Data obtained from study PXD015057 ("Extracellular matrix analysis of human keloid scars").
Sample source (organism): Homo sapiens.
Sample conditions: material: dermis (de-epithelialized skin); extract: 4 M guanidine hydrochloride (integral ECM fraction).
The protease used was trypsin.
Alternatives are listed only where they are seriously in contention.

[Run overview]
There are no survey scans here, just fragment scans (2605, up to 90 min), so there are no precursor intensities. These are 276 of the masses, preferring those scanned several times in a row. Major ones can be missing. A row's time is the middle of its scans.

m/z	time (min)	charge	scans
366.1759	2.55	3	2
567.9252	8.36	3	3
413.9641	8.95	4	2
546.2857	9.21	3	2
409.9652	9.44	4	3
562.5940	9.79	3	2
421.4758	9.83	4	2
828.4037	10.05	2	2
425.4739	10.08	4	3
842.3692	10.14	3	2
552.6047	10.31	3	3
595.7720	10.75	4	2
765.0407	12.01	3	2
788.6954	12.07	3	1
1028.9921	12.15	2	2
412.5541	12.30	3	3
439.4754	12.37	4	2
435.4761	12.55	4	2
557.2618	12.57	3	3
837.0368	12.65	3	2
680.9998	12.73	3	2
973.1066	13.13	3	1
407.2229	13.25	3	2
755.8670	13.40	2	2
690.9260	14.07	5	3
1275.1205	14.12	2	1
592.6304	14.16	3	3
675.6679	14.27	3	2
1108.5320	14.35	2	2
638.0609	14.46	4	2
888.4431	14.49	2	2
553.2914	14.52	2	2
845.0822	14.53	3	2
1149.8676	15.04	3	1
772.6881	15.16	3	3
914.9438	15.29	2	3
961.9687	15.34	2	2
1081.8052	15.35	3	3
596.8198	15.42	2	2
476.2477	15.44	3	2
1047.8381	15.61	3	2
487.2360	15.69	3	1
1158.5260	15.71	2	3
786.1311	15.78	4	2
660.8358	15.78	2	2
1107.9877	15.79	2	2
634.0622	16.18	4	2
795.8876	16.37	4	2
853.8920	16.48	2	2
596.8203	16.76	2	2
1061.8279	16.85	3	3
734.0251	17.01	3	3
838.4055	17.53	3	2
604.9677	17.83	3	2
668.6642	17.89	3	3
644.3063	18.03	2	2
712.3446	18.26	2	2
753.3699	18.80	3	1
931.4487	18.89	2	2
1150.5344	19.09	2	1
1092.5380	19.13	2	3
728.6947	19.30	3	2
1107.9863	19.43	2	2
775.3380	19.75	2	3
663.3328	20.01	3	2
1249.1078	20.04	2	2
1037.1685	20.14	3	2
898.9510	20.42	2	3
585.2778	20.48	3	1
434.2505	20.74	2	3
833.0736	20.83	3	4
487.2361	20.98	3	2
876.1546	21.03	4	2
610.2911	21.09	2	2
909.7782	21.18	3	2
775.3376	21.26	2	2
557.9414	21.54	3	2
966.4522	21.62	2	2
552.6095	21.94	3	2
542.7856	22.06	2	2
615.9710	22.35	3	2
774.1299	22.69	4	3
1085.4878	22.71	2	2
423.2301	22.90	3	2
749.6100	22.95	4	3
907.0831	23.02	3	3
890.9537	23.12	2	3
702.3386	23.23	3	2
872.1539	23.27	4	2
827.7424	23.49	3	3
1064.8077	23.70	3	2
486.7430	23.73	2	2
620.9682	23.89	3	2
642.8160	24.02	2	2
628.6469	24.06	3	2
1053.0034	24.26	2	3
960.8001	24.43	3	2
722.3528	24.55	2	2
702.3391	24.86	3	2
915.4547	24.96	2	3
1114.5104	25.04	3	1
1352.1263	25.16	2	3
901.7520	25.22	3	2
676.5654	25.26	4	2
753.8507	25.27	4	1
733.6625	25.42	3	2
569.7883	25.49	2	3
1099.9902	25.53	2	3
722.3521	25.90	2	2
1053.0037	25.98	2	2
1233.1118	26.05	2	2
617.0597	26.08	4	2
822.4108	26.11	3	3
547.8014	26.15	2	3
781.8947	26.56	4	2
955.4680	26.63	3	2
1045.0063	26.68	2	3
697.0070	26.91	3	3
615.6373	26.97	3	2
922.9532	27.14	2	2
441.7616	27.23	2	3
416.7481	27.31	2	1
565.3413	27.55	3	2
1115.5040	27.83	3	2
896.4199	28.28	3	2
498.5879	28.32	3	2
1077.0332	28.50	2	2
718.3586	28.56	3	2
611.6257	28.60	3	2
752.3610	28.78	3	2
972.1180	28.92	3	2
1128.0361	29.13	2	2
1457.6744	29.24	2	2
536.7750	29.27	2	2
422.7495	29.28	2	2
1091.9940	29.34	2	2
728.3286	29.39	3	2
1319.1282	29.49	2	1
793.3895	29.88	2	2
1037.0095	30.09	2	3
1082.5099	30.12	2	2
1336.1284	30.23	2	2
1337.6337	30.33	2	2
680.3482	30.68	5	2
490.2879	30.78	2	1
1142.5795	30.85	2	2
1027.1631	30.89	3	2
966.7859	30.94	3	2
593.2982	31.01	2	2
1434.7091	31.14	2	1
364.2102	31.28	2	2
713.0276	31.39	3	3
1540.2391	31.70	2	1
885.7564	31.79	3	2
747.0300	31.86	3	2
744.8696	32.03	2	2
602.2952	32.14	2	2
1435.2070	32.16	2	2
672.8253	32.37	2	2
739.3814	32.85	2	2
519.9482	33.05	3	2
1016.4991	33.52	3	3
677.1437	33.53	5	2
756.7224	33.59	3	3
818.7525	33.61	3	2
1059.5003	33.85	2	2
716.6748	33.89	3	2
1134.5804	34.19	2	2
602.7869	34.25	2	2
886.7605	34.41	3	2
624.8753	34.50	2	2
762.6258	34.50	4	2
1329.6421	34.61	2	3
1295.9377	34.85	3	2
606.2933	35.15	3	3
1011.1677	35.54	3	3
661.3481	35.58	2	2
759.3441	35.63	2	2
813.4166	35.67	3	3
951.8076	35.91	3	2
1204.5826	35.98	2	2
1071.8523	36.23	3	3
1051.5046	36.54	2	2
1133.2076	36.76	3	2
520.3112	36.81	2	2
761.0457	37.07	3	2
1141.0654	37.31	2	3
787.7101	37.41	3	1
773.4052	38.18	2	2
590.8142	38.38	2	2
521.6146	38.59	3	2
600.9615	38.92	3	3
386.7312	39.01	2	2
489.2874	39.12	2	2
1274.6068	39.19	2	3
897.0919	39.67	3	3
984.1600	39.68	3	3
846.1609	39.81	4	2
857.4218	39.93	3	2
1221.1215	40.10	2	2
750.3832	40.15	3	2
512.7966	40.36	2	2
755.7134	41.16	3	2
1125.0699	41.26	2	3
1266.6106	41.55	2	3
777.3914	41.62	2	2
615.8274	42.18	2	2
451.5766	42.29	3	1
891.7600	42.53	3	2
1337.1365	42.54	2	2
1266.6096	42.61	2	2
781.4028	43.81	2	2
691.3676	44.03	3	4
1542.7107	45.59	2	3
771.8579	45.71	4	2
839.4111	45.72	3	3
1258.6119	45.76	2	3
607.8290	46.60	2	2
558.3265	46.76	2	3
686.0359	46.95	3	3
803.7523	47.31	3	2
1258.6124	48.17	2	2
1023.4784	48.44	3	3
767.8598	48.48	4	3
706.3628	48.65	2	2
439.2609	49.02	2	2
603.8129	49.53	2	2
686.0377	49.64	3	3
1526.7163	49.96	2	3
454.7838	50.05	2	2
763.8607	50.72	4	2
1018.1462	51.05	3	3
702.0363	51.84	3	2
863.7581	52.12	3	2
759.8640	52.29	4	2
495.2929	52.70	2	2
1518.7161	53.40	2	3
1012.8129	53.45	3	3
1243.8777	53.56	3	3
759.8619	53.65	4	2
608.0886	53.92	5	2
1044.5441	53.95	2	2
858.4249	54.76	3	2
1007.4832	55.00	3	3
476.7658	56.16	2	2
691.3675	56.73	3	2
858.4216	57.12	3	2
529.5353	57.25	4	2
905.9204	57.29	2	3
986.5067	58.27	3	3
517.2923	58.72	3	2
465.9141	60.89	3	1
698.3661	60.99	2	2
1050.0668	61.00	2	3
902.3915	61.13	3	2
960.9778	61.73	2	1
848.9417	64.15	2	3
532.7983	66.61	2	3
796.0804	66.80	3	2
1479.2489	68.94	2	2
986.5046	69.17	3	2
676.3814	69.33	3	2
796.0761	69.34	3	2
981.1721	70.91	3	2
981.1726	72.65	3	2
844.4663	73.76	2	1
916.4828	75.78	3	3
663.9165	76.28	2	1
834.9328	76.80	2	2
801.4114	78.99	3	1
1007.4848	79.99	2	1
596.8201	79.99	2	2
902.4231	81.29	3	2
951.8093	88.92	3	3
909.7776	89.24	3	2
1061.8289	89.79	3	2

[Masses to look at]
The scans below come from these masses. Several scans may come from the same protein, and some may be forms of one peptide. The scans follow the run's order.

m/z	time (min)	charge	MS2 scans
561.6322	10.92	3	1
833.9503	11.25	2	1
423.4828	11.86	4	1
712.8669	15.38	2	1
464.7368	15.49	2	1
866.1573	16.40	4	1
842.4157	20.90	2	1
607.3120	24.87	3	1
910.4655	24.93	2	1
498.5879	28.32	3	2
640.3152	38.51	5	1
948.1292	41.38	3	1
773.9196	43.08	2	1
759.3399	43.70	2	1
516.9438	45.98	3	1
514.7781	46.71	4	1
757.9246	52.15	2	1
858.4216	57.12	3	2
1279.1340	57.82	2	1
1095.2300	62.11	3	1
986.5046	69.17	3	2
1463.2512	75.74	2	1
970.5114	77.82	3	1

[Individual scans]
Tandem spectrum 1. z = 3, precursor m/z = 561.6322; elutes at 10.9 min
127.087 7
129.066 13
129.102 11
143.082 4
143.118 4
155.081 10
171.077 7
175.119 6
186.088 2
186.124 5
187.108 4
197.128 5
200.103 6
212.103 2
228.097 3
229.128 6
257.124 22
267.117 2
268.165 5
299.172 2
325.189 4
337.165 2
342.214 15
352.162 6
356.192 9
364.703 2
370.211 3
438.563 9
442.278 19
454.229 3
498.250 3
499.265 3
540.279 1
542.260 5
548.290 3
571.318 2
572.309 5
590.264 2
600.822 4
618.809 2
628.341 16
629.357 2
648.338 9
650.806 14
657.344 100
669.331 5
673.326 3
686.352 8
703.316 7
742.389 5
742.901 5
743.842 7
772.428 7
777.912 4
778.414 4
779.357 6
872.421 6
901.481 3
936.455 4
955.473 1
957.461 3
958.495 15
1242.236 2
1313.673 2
Fragment assignments: -
Top hit: none found

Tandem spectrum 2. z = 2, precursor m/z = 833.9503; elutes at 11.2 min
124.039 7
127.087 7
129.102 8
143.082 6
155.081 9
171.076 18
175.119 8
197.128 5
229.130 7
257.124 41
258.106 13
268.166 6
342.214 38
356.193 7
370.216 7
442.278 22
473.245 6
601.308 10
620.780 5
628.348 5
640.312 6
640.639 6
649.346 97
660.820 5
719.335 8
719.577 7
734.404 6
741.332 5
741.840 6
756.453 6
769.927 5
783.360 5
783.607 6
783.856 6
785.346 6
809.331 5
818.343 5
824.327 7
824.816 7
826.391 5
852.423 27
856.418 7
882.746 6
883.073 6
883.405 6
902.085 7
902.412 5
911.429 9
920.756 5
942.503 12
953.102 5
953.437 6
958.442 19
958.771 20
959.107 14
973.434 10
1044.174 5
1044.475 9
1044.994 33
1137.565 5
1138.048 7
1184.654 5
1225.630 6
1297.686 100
Fragment assignments: 175.119 y1 | 442.278 y4 | 628.348 y6 | 942.503 y9 | 1184.654 y12 | 1297.686 y13 | 649.346 y13++ | 734.404 y15++ | 769.927 y16++ | 257.124 b4 | 370.216 b5 | 1225.630 b14 | 229.130 a4 | 342.214 a5 | 127.087 internal PG-CO | 143.082 internal AA | 155.081 internal PG | 171.076 internal P(+15.99)G | 268.166 internal PGL | 356.193 internal P(+15.99)GGK
Top hit: GAAGIP(+15.99)GGKGEKGEPGLR
Estimated probability: 90%

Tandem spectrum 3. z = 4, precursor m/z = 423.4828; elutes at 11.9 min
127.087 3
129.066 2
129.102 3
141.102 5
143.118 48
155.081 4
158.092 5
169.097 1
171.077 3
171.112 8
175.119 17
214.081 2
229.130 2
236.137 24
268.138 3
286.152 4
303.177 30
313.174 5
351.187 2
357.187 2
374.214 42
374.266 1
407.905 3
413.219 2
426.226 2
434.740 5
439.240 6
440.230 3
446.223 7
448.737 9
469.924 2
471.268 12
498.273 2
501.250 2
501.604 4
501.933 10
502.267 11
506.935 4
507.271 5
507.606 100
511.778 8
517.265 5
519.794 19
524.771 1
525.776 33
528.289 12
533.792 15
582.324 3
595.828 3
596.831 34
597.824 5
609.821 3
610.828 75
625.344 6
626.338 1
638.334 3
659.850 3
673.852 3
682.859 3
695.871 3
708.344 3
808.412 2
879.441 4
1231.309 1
Fragment assignments: 175.119 y1 | 303.177 y3 | 374.214 y4 | 471.268 y5 | 236.137 y5++ | 528.289 y6 | 625.344 y7 | 313.174 y7++ | 407.905 y13+++ | 469.924 y15+++ | 507.606 y16+++ | 171.112 b2 | 498.273 b10++ | 533.792 b11++ | 610.828 b13++ | 158.092 y1-NH3 | 229.130 y2-NH3 | 286.152 y3-NH3 | 357.187 y4-NH3 | 695.871 y15-NH3++ | 143.118 a2 | 127.087 internal PG-CO | 129.066 internal GA | 141.102 internal AP-CO | 155.081 internal PG | 169.097 internal AP | 171.077 internal P(+15.99)G
Top hit: GLP(+15.99)GERGRVGAPGPAGAR
Estimated probability: 75%

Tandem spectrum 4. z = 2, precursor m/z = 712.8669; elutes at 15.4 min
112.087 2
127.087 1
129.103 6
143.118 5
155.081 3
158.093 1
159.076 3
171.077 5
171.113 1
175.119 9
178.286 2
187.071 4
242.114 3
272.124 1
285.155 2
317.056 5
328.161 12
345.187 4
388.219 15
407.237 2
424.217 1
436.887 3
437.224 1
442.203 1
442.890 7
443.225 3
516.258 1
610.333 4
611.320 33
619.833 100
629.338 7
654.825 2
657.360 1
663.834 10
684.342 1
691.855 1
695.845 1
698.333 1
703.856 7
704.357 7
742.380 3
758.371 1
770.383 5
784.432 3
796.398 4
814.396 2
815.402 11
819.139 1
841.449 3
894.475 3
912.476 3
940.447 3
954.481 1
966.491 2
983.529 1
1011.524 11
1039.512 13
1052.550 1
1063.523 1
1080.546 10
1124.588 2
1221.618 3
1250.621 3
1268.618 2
Fragment assignments: 175.119 y1 | 345.187 y3 | 516.258 y5 | 629.338 y6 | 758.371 y7 | 815.402 y8 | 619.833 y12++ | 684.342 y13++ | 187.071 b2 | 610.333 b6 | 796.398 b8 | 966.491 b10 | 1080.546 b11 | 1250.621 b13 | 158.093 y1-NH3 | 328.161 y3-NH3 | 442.203 y4-NH3 | 954.481 y9-NH3 | 1124.588 y11-NH3 | 1221.618 y12-NH3 | 611.320 y12-NH3++ | 1063.523 b11-NH3 | 159.076 a2 | 1052.550 a11 | 703.856 precursor-H2O++ | 704.357 precursor-NH3++ | 127.087 internal PG-CO | 143.118 internal GL-CO | 155.081 internal PG | 171.077 internal P(+15.99)G | 171.113 internal GL | 285.155 internal IGN | 112.087 R-NH3 immonium
Top hit: GEPGLRGEIGNP(+15.99)GR
Estimated probability: 75%

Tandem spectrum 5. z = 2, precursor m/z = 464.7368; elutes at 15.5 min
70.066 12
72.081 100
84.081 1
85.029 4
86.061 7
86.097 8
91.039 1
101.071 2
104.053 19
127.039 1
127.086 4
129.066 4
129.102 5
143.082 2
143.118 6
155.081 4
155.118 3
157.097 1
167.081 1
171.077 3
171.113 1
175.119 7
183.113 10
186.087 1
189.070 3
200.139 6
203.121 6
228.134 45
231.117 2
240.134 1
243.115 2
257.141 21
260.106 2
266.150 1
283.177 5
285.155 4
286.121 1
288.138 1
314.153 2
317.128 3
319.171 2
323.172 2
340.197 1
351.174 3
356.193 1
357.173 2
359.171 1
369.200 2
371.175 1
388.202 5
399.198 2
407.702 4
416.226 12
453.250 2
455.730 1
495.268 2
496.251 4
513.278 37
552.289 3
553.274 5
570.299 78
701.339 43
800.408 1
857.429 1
Fragment assignments: 175.119 y1 | 319.171 y3 | 416.226 y4 | 513.278 y5 | 257.141 y5++ | 570.299 y6 | 701.339 y7 | 351.174 y7++ | 800.408 y8 | 857.429 y9 | 129.066 b2 | 228.134 b3 | 359.171 b4 | 399.198 y4-NH3 | 495.268 y5-H2O | 496.251 y5-NH3 | 552.289 y6-H2O | 553.274 y6-NH3 | 101.071 a2 | 200.139 a3 | 455.730 precursor-H2O++ | 127.086 internal GP-CO | 129.102 internal GV-CO | 155.081 internal GP | 157.097 internal GV | 189.070 internal MG | 203.121 internal VM-CO | 231.117 internal VM | 286.121 internal MGP | 288.138 internal GVM | 70.066 P immonium | 72.081 V immonium | 104.053 M immonium
Top hit: AGVMGPPGSR
Estimated probability: 99%

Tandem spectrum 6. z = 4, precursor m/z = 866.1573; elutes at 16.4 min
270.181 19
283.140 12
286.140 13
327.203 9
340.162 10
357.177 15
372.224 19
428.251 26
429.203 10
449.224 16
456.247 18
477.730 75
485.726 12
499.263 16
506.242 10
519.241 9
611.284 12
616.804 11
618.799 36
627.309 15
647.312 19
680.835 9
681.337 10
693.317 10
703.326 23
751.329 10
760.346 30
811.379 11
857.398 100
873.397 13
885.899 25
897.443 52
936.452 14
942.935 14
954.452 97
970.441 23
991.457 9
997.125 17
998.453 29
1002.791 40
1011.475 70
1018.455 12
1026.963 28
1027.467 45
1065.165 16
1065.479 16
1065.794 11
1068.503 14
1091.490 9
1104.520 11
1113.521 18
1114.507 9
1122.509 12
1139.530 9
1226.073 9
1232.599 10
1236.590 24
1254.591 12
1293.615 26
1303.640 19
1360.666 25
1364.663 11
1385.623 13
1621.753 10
Fragment assignments: 519.241 y5 | 703.326 y7 | 760.346 y8 | 857.398 y9 | 429.203 y9++ | 477.730 y10++ | 1011.475 y11 | 506.242 y11++ | 1139.530 y12 | 1236.590 y13 | 618.799 y13++ | 1293.615 y14 | 647.312 y14++ | 1364.663 y15 | 1621.753 y18 | 811.379 y18++ | 1002.791 y33+++ | 270.181 b3 | 327.203 b4 | 456.247 b5 | 954.452 b11 | 1113.521 b25++ | 1226.073 b27++ | 1254.591 b28++ | 1122.509 y12-NH3 | 936.452 b11-H2O | 1104.520 b25-H2O++ | 428.251 a5 | 283.140 internal GPQ | 286.140 internal VGE | 340.162 internal GPQG
Top hit: GLVGEP(+15.99)GP(+15.99)AGSKGESGNKGEP(+15.99)GSAGPQGPPGPSGEEGK
Estimated probability: 25%

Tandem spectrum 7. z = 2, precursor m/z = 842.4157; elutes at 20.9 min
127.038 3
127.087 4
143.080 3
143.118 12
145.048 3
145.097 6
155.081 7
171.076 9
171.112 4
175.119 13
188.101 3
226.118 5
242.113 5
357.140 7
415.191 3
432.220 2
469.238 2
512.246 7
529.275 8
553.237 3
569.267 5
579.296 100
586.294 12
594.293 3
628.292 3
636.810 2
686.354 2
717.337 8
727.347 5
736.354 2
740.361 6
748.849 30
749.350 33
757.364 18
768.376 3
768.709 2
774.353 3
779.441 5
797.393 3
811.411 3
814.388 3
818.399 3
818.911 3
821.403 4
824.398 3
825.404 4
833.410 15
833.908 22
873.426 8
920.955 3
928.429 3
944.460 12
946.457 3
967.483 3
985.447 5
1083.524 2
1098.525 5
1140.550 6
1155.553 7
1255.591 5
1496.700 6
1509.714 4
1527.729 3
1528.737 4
Fragment assignments: 175.119 y1 | 432.220 y4 | 529.275 y5 | 586.294 y6 | 717.337 y7 | 873.426 y9 | 944.460 y10 | 579.296 y12++ | 636.810 y13++ | 757.364 y16++ | 171.112 b2 | 740.361 b8 | 811.411 b9 | 967.483 b11 | 1098.525 b12 | 1155.553 b13 | 1509.714 b17 | 415.191 y4-NH3 | 512.246 y5-NH3 | 569.267 y6-NH3 | 1083.524 y11-NH3 | 1140.550 y12-NH3 | 1255.591 y13-NH3 | 628.292 y13-NH3++ | 1496.700 y16-NH3 | 748.849 y16-NH3++ | 143.118 a2 | 833.410 precursor-H2O++ | 833.908 precursor-NH3++ | 127.087 internal GP-CO | 143.080 internal P(+15.99)G-CO | 155.081 internal GP | 171.076 internal P(+15.99)G | 242.113 internal P(+15.99)GA | 357.140 internal P(+15.99)GAD | 749.350 y16-NH3++ 13C
Top hit: GLP(+15.99)GADGRAGVMGPP(+15.99)GSR
Estimated probability: 70%

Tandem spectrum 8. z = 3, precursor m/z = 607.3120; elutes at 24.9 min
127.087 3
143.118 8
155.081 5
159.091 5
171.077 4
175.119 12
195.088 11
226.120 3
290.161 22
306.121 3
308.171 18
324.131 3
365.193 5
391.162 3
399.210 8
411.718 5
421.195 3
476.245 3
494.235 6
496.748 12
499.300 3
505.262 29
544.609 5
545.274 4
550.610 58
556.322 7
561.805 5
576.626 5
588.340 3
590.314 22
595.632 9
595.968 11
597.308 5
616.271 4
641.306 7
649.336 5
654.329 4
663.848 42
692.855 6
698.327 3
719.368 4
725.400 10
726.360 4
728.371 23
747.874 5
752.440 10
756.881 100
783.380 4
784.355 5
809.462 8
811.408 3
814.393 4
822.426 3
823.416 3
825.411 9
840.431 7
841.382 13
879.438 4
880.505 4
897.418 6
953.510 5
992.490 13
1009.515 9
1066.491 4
Fragment assignments: 175.119 y1 | 1009.515 y10 | 505.262 y10++ | 561.805 y11++ | 590.314 y12++ | 663.848 y13++ | 728.371 y14++ | 756.881 y15++ | 825.411 y16++ | 550.610 y16+++ | 308.171 b3 | 365.193 b4 | 494.235 b5 | 641.306 b6 | 698.327 b7 | 811.408 b8 | 597.308 y5-NH3 | 654.329 y6-NH3 | 822.426 y8-NH3 | 411.718 y8-NH3++ | 879.438 y9-NH3 | 992.490 y10-NH3 | 496.748 y10-NH3++ | 719.368 y14-H2O++ | 747.874 y15-H2O++ | 290.161 b3-H2O | 143.118 a2 | 127.087 internal GP-CO | 155.081 internal GP | 171.077 internal P(+15.99)G | 195.088 internal HG | 226.120 internal GPA | 306.121 internal HGE-H2O | 324.131 internal HGE | 391.162 internal GEFG
Top hit: GLHGEFGLP(+15.99)GPAGPRGER
Estimated probability: 40%

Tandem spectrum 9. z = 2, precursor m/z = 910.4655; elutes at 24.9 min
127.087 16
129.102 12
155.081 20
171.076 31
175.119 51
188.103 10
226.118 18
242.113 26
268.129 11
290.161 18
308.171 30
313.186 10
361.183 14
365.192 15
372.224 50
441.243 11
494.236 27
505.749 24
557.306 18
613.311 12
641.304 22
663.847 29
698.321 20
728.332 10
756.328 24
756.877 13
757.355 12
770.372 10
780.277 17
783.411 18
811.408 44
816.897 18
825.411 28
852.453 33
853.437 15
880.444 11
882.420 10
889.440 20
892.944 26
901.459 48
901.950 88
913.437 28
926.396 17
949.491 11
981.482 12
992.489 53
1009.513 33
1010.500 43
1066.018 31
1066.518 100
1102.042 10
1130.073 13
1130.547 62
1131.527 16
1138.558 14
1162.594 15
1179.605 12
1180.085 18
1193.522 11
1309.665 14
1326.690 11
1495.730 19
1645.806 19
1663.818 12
Fragment assignments: 175.119 y1 | 361.183 y3 | 1009.513 y10 | 1326.690 y13 | 663.847 y13++ | 756.877 y15++ | 825.411 y16++ | 308.171 b3 | 365.192 b4 | 494.236 b5 | 641.304 b6 | 698.321 b7 | 811.408 b8 | 981.482 b10 | 1645.806 b17 | 992.489 y10-NH3 | 1162.594 y12-NH3 | 1309.665 y13-NH3 | 1495.730 y15-NH3 | 816.897 y16-NH3++ | 290.161 b3-H2O | 613.311 a6 | 783.411 a8 | 901.459 precursor-H2O++ | 901.950 precursor-NH3++ | 127.087 internal GP-CO | 155.081 internal GP | 171.076 internal P(+15.99)G | 226.118 internal GPA | 268.129 internal P(+15.99)GP
Top hit: GLHGEFGLP(+15.99)GPAGPRGER
Estimated probability: 65%

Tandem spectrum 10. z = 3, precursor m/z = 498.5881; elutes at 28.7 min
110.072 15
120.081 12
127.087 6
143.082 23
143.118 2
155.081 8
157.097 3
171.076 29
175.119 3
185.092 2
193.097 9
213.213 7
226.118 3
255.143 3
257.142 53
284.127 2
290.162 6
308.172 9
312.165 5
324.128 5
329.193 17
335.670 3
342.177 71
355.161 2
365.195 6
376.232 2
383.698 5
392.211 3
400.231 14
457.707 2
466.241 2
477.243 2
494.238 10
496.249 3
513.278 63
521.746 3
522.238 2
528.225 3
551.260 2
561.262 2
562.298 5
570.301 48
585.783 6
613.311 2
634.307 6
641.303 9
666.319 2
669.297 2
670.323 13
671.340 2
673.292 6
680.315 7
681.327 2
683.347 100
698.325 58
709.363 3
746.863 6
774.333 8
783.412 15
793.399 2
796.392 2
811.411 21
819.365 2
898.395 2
Fragment assignments: 175.119 y1 | 329.193 y3 | 400.231 y4 | 513.278 y5 | 257.142 y5++ | 570.301 y6 | 683.347 y7 | 342.177 y7++ | 308.172 b3 | 365.195 b4 | 494.238 b5 | 641.303 b6 | 698.325 b7 | 811.411 b8 | 255.143 y2-NH3 | 312.165 y3-NH3 | 496.249 y5-NH3 | 666.319 y7-NH3 | 290.162 b3-H2O | 680.315 b7-H2O | 793.399 b8-H2O | 143.118 a2 | 466.241 a5 | 613.311 a6 | 783.412 a8 | 127.087 internal GP-CO | 143.082 internal P(+15.99)G-CO | 155.081 internal GP | 157.097 internal P(+15.99)A-CO | 171.076 internal P(+15.99)G | 185.092 internal P(+15.99)A | 226.118 internal AGP | 324.128 internal HGE | 355.161 internal P(+15.99)GP(+15.99)A | 110.072 H immonium | 120.081 F immonium
Top hit: GLHGEFGLP(+15.99)GP(+15.99)AGPR
Estimated probability: 90%

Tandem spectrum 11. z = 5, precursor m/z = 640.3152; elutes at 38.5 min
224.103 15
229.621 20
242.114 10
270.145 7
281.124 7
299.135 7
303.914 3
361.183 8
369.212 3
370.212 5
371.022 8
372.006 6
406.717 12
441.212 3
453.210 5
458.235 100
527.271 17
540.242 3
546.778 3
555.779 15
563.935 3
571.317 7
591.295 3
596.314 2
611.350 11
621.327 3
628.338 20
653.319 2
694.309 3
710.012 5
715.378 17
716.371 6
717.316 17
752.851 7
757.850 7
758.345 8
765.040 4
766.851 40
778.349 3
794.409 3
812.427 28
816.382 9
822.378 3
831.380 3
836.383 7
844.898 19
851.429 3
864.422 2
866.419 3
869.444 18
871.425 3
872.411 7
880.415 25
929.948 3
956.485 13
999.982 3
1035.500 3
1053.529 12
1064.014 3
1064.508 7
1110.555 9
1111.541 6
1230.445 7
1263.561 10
Fragment assignments: 361.183 y3 | 458.235 y4 | 229.621 y4++ | 571.317 y5 | 628.338 y6 | 715.378 y7 | 812.427 y8 | 406.717 y8++ | 869.444 y9 | 956.485 y10 | 1053.529 y11 | 527.271 y11++ | 1110.555 y12 | 555.779 y12++ | 591.295 y13++ | 242.114 b3 | 299.135 b4 | 1263.561 b14 | 717.316 b16++ | 766.851 b17++ | 816.382 b18++ | 844.898 b19++ | 880.415 b20++ | 929.948 b21++ | 441.212 y4-NH3 | 794.409 y8-H2O | 851.429 y9-H2O | 546.778 y12-H2O++ | 224.103 b3-H2O | 281.124 b4-H2O | 757.850 b17-H2O++ | 758.345 b17-NH3++ | 836.383 b19-NH3++ | 999.982 b23-H2O++ | 1035.500 b24-H2O++ | 1064.014 b25-H2O++ | 1064.508 b25-NH3++ | 270.145 internal P(+15.99)GV | 369.212 internal P(+15.99)GVV
Top hit: GPSGPP(+15.99)GPDGNKGEP(+15.99)GVVGAVGTAGPSGPSGLPGER
Estimated probability: 60%

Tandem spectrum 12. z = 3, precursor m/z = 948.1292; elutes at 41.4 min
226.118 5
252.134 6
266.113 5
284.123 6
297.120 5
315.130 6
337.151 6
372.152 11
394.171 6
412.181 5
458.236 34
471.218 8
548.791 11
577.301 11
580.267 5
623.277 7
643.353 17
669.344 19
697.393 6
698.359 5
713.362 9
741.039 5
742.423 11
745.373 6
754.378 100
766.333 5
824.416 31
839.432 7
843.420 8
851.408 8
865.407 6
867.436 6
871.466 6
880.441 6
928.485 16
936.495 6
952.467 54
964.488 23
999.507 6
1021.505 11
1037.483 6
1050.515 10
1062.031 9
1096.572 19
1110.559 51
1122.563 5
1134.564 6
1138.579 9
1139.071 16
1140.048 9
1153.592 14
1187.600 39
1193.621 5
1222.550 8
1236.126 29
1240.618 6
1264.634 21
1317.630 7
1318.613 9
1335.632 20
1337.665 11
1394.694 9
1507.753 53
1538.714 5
Fragment assignments: 458.236 y4 | 643.353 y6 | 742.423 y7 | 871.466 y8 | 928.485 y9 | 999.507 y10 | 1096.572 y11 | 548.791 y11++ | 1153.592 y12 | 577.301 y12++ | 1240.618 y13 | 1337.665 y14 | 669.344 y14++ | 1394.694 y15 | 1507.753 y16 | 754.378 y16++ | 839.432 y18++ | 1062.031 y22++ | 1110.559 y23++ | 1139.071 y24++ | 1187.600 y25++ | 1236.126 y26++ | 1264.634 y27++ | 843.420 y27+++ | 315.130 b3 | 372.152 b4 | 623.277 b7 | 1037.483 b11 | 1222.550 b13 | 1335.632 b14 | 745.373 y16-H2O++ | 297.120 b3-H2O | 1317.630 b14-H2O | 1318.613 b14-NH3 | 226.118 internal GPA | 252.134 internal GPP | 266.113 internal PGE-H2O | 284.123 internal PGE | 412.181 internal EQGP
Top hit: GEQGPPGPP(+15.99)GFQGLP(+15.99)GPSGPAGEVGKPGER
Estimated probability: 70%

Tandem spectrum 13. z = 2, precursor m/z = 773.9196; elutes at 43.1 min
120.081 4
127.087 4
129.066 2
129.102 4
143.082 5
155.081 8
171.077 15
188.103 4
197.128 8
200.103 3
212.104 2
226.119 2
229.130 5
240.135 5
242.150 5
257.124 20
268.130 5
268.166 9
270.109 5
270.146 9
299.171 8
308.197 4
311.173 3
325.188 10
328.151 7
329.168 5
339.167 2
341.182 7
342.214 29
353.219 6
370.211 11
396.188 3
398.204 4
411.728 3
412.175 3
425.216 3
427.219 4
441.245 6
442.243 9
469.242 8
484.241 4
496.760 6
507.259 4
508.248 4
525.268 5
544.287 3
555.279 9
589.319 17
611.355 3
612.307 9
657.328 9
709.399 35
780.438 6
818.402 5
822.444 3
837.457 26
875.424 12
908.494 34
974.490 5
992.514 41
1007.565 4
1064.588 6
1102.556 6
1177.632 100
Fragment assignments: 442.243 y4 | 709.399 y7 | 780.438 y8 | 837.457 y9 | 908.494 y10 | 1007.565 y11 | 1064.588 y12 | 1177.632 y13 | 589.319 y13++ | 129.066 b2 | 200.103 b3 | 257.124 b4 | 370.211 b5 | 992.514 b13 | 425.216 y4-NH3 | 229.130 a4 | 342.214 a5 | 127.087 internal PG-CO | 143.082 internal AA | 155.081 internal PG | 171.077 internal P(+15.99)G | 226.119 internal GAP | 242.150 internal AGL | 268.130 internal P(+15.99)GP | 268.166 internal PGL | 270.146 internal P(+15.99)GV | 299.171 internal VAGA | 341.182 internal GLP(+15.99)G | 398.204 internal P(+15.99)GVAG | 469.242 internal P(+15.99)GVAGA
Top hit: GAAGLP(+15.99)GVAGAPGLP(+15.99)GPR
Estimated probability: 70%

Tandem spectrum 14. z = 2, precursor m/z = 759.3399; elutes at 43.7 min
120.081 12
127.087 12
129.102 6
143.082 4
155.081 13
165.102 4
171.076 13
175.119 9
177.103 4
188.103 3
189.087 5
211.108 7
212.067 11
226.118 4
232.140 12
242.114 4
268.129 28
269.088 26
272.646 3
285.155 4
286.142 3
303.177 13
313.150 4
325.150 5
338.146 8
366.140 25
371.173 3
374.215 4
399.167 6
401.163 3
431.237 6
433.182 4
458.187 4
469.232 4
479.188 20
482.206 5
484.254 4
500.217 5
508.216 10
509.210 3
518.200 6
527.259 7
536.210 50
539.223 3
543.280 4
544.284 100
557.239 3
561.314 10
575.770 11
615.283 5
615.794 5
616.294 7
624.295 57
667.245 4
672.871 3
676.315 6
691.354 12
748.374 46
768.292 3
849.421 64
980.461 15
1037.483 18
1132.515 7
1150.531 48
Fragment assignments: 175.119 y1 | 232.140 y2 | 303.177 y3 | 374.215 y4 | 431.237 y5 | 544.284 y6 | 691.354 y7 | 748.374 y8 | 849.421 y9 | 980.461 y10 | 1037.483 y11 | 616.294 y13++ | 527.259 y6-NH3 | 212.067 b3-H2O | 269.088 b4-H2O | 366.140 b5-H2O | 127.087 internal GP-CO | 143.082 internal AA | 155.081 internal GP | 171.076 internal P(+15.99)G | 242.114 internal P(+15.99)GA | 313.150 internal P(+15.99)GAA | 120.081 F immonium
Top hit: GDGGPPGMTGFP(+15.99)GAAGR
Estimated probability: 90%

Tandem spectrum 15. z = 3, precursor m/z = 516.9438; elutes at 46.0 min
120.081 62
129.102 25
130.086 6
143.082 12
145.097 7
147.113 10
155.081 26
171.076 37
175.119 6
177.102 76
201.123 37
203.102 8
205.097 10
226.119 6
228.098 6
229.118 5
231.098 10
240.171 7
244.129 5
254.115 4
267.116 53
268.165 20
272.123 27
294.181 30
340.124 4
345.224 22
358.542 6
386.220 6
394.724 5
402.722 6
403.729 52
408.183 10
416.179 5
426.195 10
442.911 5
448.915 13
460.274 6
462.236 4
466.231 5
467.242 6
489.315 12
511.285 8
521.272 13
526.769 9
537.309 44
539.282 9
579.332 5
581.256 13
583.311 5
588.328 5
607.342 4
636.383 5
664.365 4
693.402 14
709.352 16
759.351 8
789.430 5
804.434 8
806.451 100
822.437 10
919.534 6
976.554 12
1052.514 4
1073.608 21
Fragment assignments: -
Top hit: unassigned

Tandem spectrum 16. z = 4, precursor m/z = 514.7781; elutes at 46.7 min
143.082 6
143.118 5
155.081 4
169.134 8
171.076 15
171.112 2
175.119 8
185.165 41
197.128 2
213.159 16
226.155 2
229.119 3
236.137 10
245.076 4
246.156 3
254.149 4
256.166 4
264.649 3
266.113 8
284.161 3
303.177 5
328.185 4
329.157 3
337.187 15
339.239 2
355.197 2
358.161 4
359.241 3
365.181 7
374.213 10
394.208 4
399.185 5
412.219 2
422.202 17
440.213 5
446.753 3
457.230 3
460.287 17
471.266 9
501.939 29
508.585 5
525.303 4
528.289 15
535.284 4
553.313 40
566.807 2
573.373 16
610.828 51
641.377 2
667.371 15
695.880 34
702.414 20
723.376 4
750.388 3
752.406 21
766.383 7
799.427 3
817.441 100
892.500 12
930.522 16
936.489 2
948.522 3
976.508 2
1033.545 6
Fragment assignments: 175.119 y1 | 246.156 y2 | 303.177 y3 | 374.213 y4 | 471.266 y5 | 236.137 y5++ | 528.289 y6 | 264.649 y6++ | 641.377 y7 | 892.500 y10 | 446.753 y10++ | 553.313 y12++ | 610.828 y13++ | 667.371 y14++ | 695.880 y15++ | 752.406 y16++ | 501.939 y16+++ | 440.213 b5 | 266.113 b3-H2O | 365.181 b4-H2O | 422.202 b5-H2O | 535.284 b6-H2O | 412.219 a5 | 143.082 internal P(+15.99)G-CO | 143.118 internal GL-CO | 155.081 internal GP | 169.134 internal PV-CO | 171.076 internal P(+15.99)G | 171.112 internal GL | 197.128 internal PV | 229.119 internal ID | 254.149 internal GPV | 284.161 internal GLP(+15.99) | 329.157 internal DGR | 399.185 internal P(+15.99)GID
Top hit: EGPVGLP(+15.99)GIDGRPGPIGPAGAR
Estimated probability: 90%

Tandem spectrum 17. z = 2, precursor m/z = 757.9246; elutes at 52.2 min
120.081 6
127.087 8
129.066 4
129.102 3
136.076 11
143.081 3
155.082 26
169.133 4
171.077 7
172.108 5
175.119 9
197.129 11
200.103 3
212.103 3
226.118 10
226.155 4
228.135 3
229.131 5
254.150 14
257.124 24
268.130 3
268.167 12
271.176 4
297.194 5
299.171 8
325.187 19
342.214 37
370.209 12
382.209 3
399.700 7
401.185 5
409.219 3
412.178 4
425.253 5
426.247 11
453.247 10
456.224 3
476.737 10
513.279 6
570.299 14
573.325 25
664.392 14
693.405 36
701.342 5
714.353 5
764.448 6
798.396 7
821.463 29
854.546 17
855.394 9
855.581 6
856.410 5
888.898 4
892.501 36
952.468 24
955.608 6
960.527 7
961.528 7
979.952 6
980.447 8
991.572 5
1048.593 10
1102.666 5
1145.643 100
Fragment assignments: 175.119 y1 | 426.247 y4 | 693.405 y7 | 764.448 y8 | 821.463 y9 | 892.501 y10 | 991.572 y11 | 1048.593 y12 | 1145.643 y13 | 573.325 y13++ | 129.066 b2 | 200.103 b3 | 257.124 b4 | 370.209 b5 | 409.219 y4-NH3 | 172.108 a3 | 229.131 a4 | 342.214 a5 | 127.087 internal PG-CO | 143.081 internal AA | 155.082 internal PG | 226.118 internal GAP | 228.135 internal GVA | 254.150 internal PGV | 268.167 internal GLP | 299.171 internal VAGA | 325.187 internal GLPG | 382.209 internal PGVAG | 453.247 internal PGVAGA
Top hit: GAAGLPGVAGAPGLPGPR
Estimated probability: 99%

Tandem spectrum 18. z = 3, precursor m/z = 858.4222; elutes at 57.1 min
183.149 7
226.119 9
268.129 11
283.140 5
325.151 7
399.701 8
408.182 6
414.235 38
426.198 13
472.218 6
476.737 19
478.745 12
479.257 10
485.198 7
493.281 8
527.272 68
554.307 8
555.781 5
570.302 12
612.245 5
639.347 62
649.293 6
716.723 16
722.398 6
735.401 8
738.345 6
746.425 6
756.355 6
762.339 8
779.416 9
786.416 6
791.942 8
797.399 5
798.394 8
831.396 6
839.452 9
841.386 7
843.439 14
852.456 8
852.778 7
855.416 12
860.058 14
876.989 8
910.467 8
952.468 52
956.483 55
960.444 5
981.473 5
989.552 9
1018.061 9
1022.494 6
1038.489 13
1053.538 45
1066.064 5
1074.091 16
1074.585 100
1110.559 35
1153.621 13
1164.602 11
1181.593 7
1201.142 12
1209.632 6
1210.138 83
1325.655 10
Fragment assignments: 414.235 y4 | 639.347 y7 | 786.416 y8 | 843.439 y9 | 956.483 y10 | 478.745 y10++ | 1053.538 y11 | 527.272 y11++ | 1110.559 y12 | 555.781 y12++ | 1181.593 y13 | 1325.655 y15 | 756.355 b9 | 981.473 b12 | 1038.489 b13 | 485.198 b6-H2O | 738.345 b9-H2O | 226.119 internal GPA | 268.129 internal GPP(+15.99) | 283.140 internal GPAG | 325.151 internal GPP(+15.99)G | 472.218 internal P(+15.99)GFPG | 493.281 internal PAGPIG
Top hit: GSDGSVGPVGPAGPIGSAGPP(+15.99)GFPGAP(+15.99)GPK
Estimated probability: 35%

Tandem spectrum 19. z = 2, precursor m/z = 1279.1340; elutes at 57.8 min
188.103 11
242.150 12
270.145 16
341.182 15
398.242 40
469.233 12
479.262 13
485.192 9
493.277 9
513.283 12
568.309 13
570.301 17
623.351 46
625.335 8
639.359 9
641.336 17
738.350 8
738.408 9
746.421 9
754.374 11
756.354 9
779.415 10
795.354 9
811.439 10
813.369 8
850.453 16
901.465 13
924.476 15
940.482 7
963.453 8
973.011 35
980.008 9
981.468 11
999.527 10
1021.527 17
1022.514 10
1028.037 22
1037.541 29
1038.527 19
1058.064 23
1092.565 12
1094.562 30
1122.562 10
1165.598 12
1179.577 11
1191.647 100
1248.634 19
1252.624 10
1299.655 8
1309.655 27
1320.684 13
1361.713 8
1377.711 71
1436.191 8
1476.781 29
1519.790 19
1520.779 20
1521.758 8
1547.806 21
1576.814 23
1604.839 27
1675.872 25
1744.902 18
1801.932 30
Fragment assignments: 398.242 y4 | 623.351 y7 | 940.482 y10 | 1037.541 y11 | 1094.562 y12 | 1165.598 y13 | 1252.624 y14 | 1309.655 y15 | 1519.790 y17 | 1576.814 y18 | 1744.902 y20 | 1801.932 y21 | 901.465 y21++ | 999.527 y23++ | 1028.037 y24++ | 756.354 b9 | 813.369 b10 | 981.468 b12 | 1248.634 b15 | 738.350 b9-H2O | 963.453 b12-H2O | 341.182 internal SVGP | 479.262 internal PVGPAG | 493.277 internal PAGPIG
Top hit: GSDGSVGPVGPAGPIGSAGPP(+15.99)GFPGAPGPK
Estimated probability: 40%

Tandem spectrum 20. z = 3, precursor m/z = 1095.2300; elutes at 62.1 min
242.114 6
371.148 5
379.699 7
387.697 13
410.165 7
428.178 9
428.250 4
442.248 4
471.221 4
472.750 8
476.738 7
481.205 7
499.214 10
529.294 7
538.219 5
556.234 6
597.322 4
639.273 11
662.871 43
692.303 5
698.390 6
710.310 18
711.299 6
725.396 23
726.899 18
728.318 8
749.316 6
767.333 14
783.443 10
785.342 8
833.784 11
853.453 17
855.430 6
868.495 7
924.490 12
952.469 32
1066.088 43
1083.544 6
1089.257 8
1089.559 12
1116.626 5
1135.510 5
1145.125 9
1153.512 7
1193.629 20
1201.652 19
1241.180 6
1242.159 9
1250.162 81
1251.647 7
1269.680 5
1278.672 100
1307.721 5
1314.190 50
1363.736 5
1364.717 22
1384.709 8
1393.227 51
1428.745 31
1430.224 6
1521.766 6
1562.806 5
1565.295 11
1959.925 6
Fragment assignments: 387.697 y7++ | 472.750 y9++ | 529.294 y10++ | 662.871 y13++ | 698.390 y14++ | 726.899 y15++ | 783.443 y16++ | 868.495 y18++ | 1066.088 y22++ | 1116.626 y23++ | 1145.125 y24++ | 1201.652 y25++ | 1250.162 y26++ | 1278.672 y27++ | 1314.190 y28++ | 1364.717 y29++ | 1393.227 y30++ | 1428.745 y31++ | 1521.766 y33++ | 1565.295 y34++ | 242.114 b3 | 428.178 b5 | 499.214 b6 | 556.234 b7 | 728.318 b9 | 785.342 b10 | 1153.512 b14 | 1959.925 b23 | 1307.721 y13-NH3 | 1241.180 y26-H2O++ | 1269.680 y27-H2O++ | 1384.709 y30-NH3++ | 410.165 b5-H2O | 481.205 b6-H2O | 538.219 b7-H2O | 639.273 b8-H2O | 710.310 b9-H2O | 767.333 b10-H2O | 1135.510 b14-H2O | 471.221 a6 | 1089.559 precursor-NH3+++
Top hit: GPSGEAGTAGPP(+15.99)GTP(+15.99)GPQGLLGAPGILGLP(+15.99)GSRGER
Estimated probability: 65%

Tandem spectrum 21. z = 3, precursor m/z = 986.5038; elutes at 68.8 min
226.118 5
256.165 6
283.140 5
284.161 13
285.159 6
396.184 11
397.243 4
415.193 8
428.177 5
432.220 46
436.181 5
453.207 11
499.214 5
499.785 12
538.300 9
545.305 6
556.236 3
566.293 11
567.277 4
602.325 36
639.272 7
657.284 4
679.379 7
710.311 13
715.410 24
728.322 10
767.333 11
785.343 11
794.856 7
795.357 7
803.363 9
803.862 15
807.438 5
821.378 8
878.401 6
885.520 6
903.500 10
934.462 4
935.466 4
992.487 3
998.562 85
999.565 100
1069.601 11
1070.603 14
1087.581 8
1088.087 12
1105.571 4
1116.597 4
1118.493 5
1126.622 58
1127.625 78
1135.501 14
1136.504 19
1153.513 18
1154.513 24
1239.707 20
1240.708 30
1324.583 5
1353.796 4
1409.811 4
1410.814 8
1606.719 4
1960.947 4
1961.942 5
Fragment assignments: 432.220 y4 | 545.305 y5 | 602.325 y6 | 715.410 y7 | 885.520 y9 | 998.562 y10 | 499.785 y10++ | 1069.601 y11 | 1126.622 y12 | 1239.707 y13 | 1409.811 y15 | 428.177 b5 | 499.214 b6 | 556.236 b7 | 657.284 b8 | 728.322 b9 | 785.343 b10 | 1153.513 b14 | 415.193 y4-NH3 | 639.272 b8-H2O | 710.311 b9-H2O | 767.333 b10-H2O | 1135.501 b14-H2O | 226.118 internal PQ | 283.140 internal GPQ | 284.161 internal P(+15.99)GI | 397.243 internal P(+15.99)GIL | 453.207 internal P(+15.99)GPQG | 566.293 internal P(+15.99)GPQGL | 999.565 y10 13C | 1070.603 y11 13C | 1127.625 y12 13C | 1136.504 b14-H2O 13C | 1154.513 b14 13C | 1240.708 y13 13C
Top hit: GPSGEAGTAGPP(+15.99)GTP(+15.99)GPQGLLGAP(+15.99)GILGLP(+15.99)GSR
Estimated probability: 65%

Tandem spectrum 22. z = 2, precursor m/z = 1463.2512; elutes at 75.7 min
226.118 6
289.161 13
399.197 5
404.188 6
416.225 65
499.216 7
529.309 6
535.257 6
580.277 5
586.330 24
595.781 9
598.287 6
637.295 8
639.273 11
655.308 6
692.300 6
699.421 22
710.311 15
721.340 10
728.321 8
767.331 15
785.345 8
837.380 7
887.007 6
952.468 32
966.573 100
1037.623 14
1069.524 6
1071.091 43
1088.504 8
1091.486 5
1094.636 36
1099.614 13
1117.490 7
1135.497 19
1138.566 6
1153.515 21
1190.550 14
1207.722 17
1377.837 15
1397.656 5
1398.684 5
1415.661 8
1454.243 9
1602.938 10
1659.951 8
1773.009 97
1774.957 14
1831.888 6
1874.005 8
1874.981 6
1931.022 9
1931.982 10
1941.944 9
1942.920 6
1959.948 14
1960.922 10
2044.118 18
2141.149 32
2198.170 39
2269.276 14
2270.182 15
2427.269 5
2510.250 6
Fragment assignments: 416.225 y4 | 529.309 y5 | 586.330 y6 | 699.421 y7 | 966.573 y10 | 1037.623 y11 | 1094.636 y12 | 1207.722 y13 | 1377.837 y15 | 1602.938 y17 | 1659.951 y18 | 1773.009 y19 | 887.007 y19++ | 2044.118 y22 | 2141.149 y23 | 1071.091 y23++ | 2198.170 y24 | 1099.614 y24++ | 2427.269 y27 | 499.216 b6 | 728.321 b9 | 785.345 b10 | 1153.515 b14 | 1831.888 b21 | 1959.948 b23 | 399.197 y4-NH3 | 639.273 b8-H2O | 710.311 b9-H2O | 767.331 b10-H2O | 1135.497 b14-H2O | 1941.944 b23-H2O | 1942.920 b23-NH3 | 1454.243 precursor-H2O++ | 226.118 internal PQ
Top hit: GPSGEAGTAGPP(+15.99)GTP(+15.99)GPQGLLGAPGILGLPGSR
Estimated probability: 70%

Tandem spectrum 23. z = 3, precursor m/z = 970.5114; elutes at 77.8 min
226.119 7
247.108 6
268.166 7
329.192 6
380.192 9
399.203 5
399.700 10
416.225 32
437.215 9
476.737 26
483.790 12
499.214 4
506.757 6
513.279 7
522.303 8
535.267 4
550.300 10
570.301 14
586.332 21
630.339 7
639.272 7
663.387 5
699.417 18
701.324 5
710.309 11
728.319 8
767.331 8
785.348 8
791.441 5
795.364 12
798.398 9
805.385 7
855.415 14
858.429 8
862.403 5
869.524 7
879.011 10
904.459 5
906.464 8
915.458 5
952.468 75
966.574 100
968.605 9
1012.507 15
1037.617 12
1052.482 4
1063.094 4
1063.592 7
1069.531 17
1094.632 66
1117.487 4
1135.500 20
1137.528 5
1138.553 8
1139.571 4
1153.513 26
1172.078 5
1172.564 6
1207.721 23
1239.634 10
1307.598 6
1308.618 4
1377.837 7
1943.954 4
Fragment assignments: 416.225 y4 | 586.332 y6 | 699.417 y7 | 869.524 y9 | 966.574 y10 | 483.790 y10++ | 1037.617 y11 | 1094.632 y12 | 1207.721 y13 | 1377.837 y15 | 879.011 y19++ | 1063.094 y23++ | 499.214 b6 | 728.319 b9 | 785.348 b10 | 1052.482 b13 | 1153.513 b14 | 1307.598 b16 | 1943.954 b23 | 399.203 y4-NH3 | 639.272 b8-H2O | 710.309 b9-H2O | 767.331 b10-H2O | 1135.500 b14-H2O | 226.119 internal PQ | 268.166 internal PGI | 380.192 internal PGPQ | 437.215 internal PGPQG | 550.300 internal PGPQGL | 1063.592 y23++ 13C
Top hit: GPSGEAGTAGPP(+15.99)GTPGPQGLLGAPGILGLPGSR
Estimated probability: 35%

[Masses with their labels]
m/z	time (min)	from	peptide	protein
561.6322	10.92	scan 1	unknown	-
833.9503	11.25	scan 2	GAAGIP(+15.99)GGKGEKGEPGLR	COL1A2
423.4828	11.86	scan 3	GLP(+15.99)GERGRVGAPGPAGAR (uncertain)	COL1A2, if the peptide is right
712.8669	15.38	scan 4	GEPGLRGEIGNP(+15.99)GR (uncertain)	COL1A2, if the peptide is right
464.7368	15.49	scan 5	AGVMGPPGSR	COL1A2
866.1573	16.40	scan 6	GLVGEP(+15.99)GP(+15.99)AGSKGESGNKGEP(+15.99)GSAGPQGPPGPSGEEGK (only a guess)	COL1A2, if the peptide is right
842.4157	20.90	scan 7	GLP(+15.99)GADGRAGVMGPP(+15.99)GSR (uncertain)	COL1A2, if the peptide is right
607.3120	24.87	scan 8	GLHGEFGLP(+15.99)GPAGPRGER (only a guess)	COL1A2, if the peptide is right
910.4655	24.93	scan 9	GLHGEFGLP(+15.99)GPAGPRGER (uncertain)	COL1A2, if the peptide is right
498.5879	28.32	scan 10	GLHGEFGLP(+15.99)GP(+15.99)AGPR	COL1A2
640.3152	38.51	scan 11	GPSGPP(+15.99)GPDGNKGEP(+15.99)GVVGAVGTAGPSGPSGLPGER (uncertain)	COL1A2, if the peptide is right
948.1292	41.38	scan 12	GEQGPPGPP(+15.99)GFQGLP(+15.99)GPSGPAGEVGKPGER (uncertain)	COL1A2, if the peptide is right
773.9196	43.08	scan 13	GAAGLP(+15.99)GVAGAPGLP(+15.99)GPR (uncertain)	COL1A2, if the peptide is right
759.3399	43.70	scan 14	GDGGPPGMTGFP(+15.99)GAAGR	COL1A2
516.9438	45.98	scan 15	unknown	-
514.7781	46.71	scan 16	EGPVGLP(+15.99)GIDGRPGPIGPAGAR	COL1A2
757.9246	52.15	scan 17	GAAGLPGVAGAPGLPGPR	COL1A2
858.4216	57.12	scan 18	GSDGSVGPVGPAGPIGSAGPP(+15.99)GFPGAP(+15.99)GPK (only a guess)	COL1A2, if the peptide is right
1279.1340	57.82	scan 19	GSDGSVGPVGPAGPIGSAGPP(+15.99)GFPGAPGPK (only a guess)	COL1A2, if the peptide is right
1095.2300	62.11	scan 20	GPSGEAGTAGPP(+15.99)GTP(+15.99)GPQGLLGAPGILGLP(+15.99)GSRGER (uncertain)	COL1A2, if the peptide is right
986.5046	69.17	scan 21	GPSGEAGTAGPP(+15.99)GTP(+15.99)GPQGLLGAP(+15.99)GILGLP(+15.99)GSR (uncertain)	COL1A2, if the peptide is right
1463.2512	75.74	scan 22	GPSGEAGTAGPP(+15.99)GTP(+15.99)GPQGLLGAPGILGLPGSR (uncertain)	COL1A2, if the peptide is right
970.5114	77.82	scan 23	GPSGEAGTAGPP(+15.99)GTPGPQGLLGAPGILGLPGSR (only a guess)	COL1A2, if the peptide is right

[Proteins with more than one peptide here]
- Scans 2, 5, 10, 14, 16 and 17: 6 peptides of Collagen alpha-2(I) chain (COL1A2, P08123). These scans cover residues 310-327, 414-423, 465-486, 574-588, 646-663 and 778-794 of its 1366 residues. Scans 3, 4, 6, 7, 8, 9, 11, 12, 13, 18, 19, 20, 21, 22 and 23 may belong here too.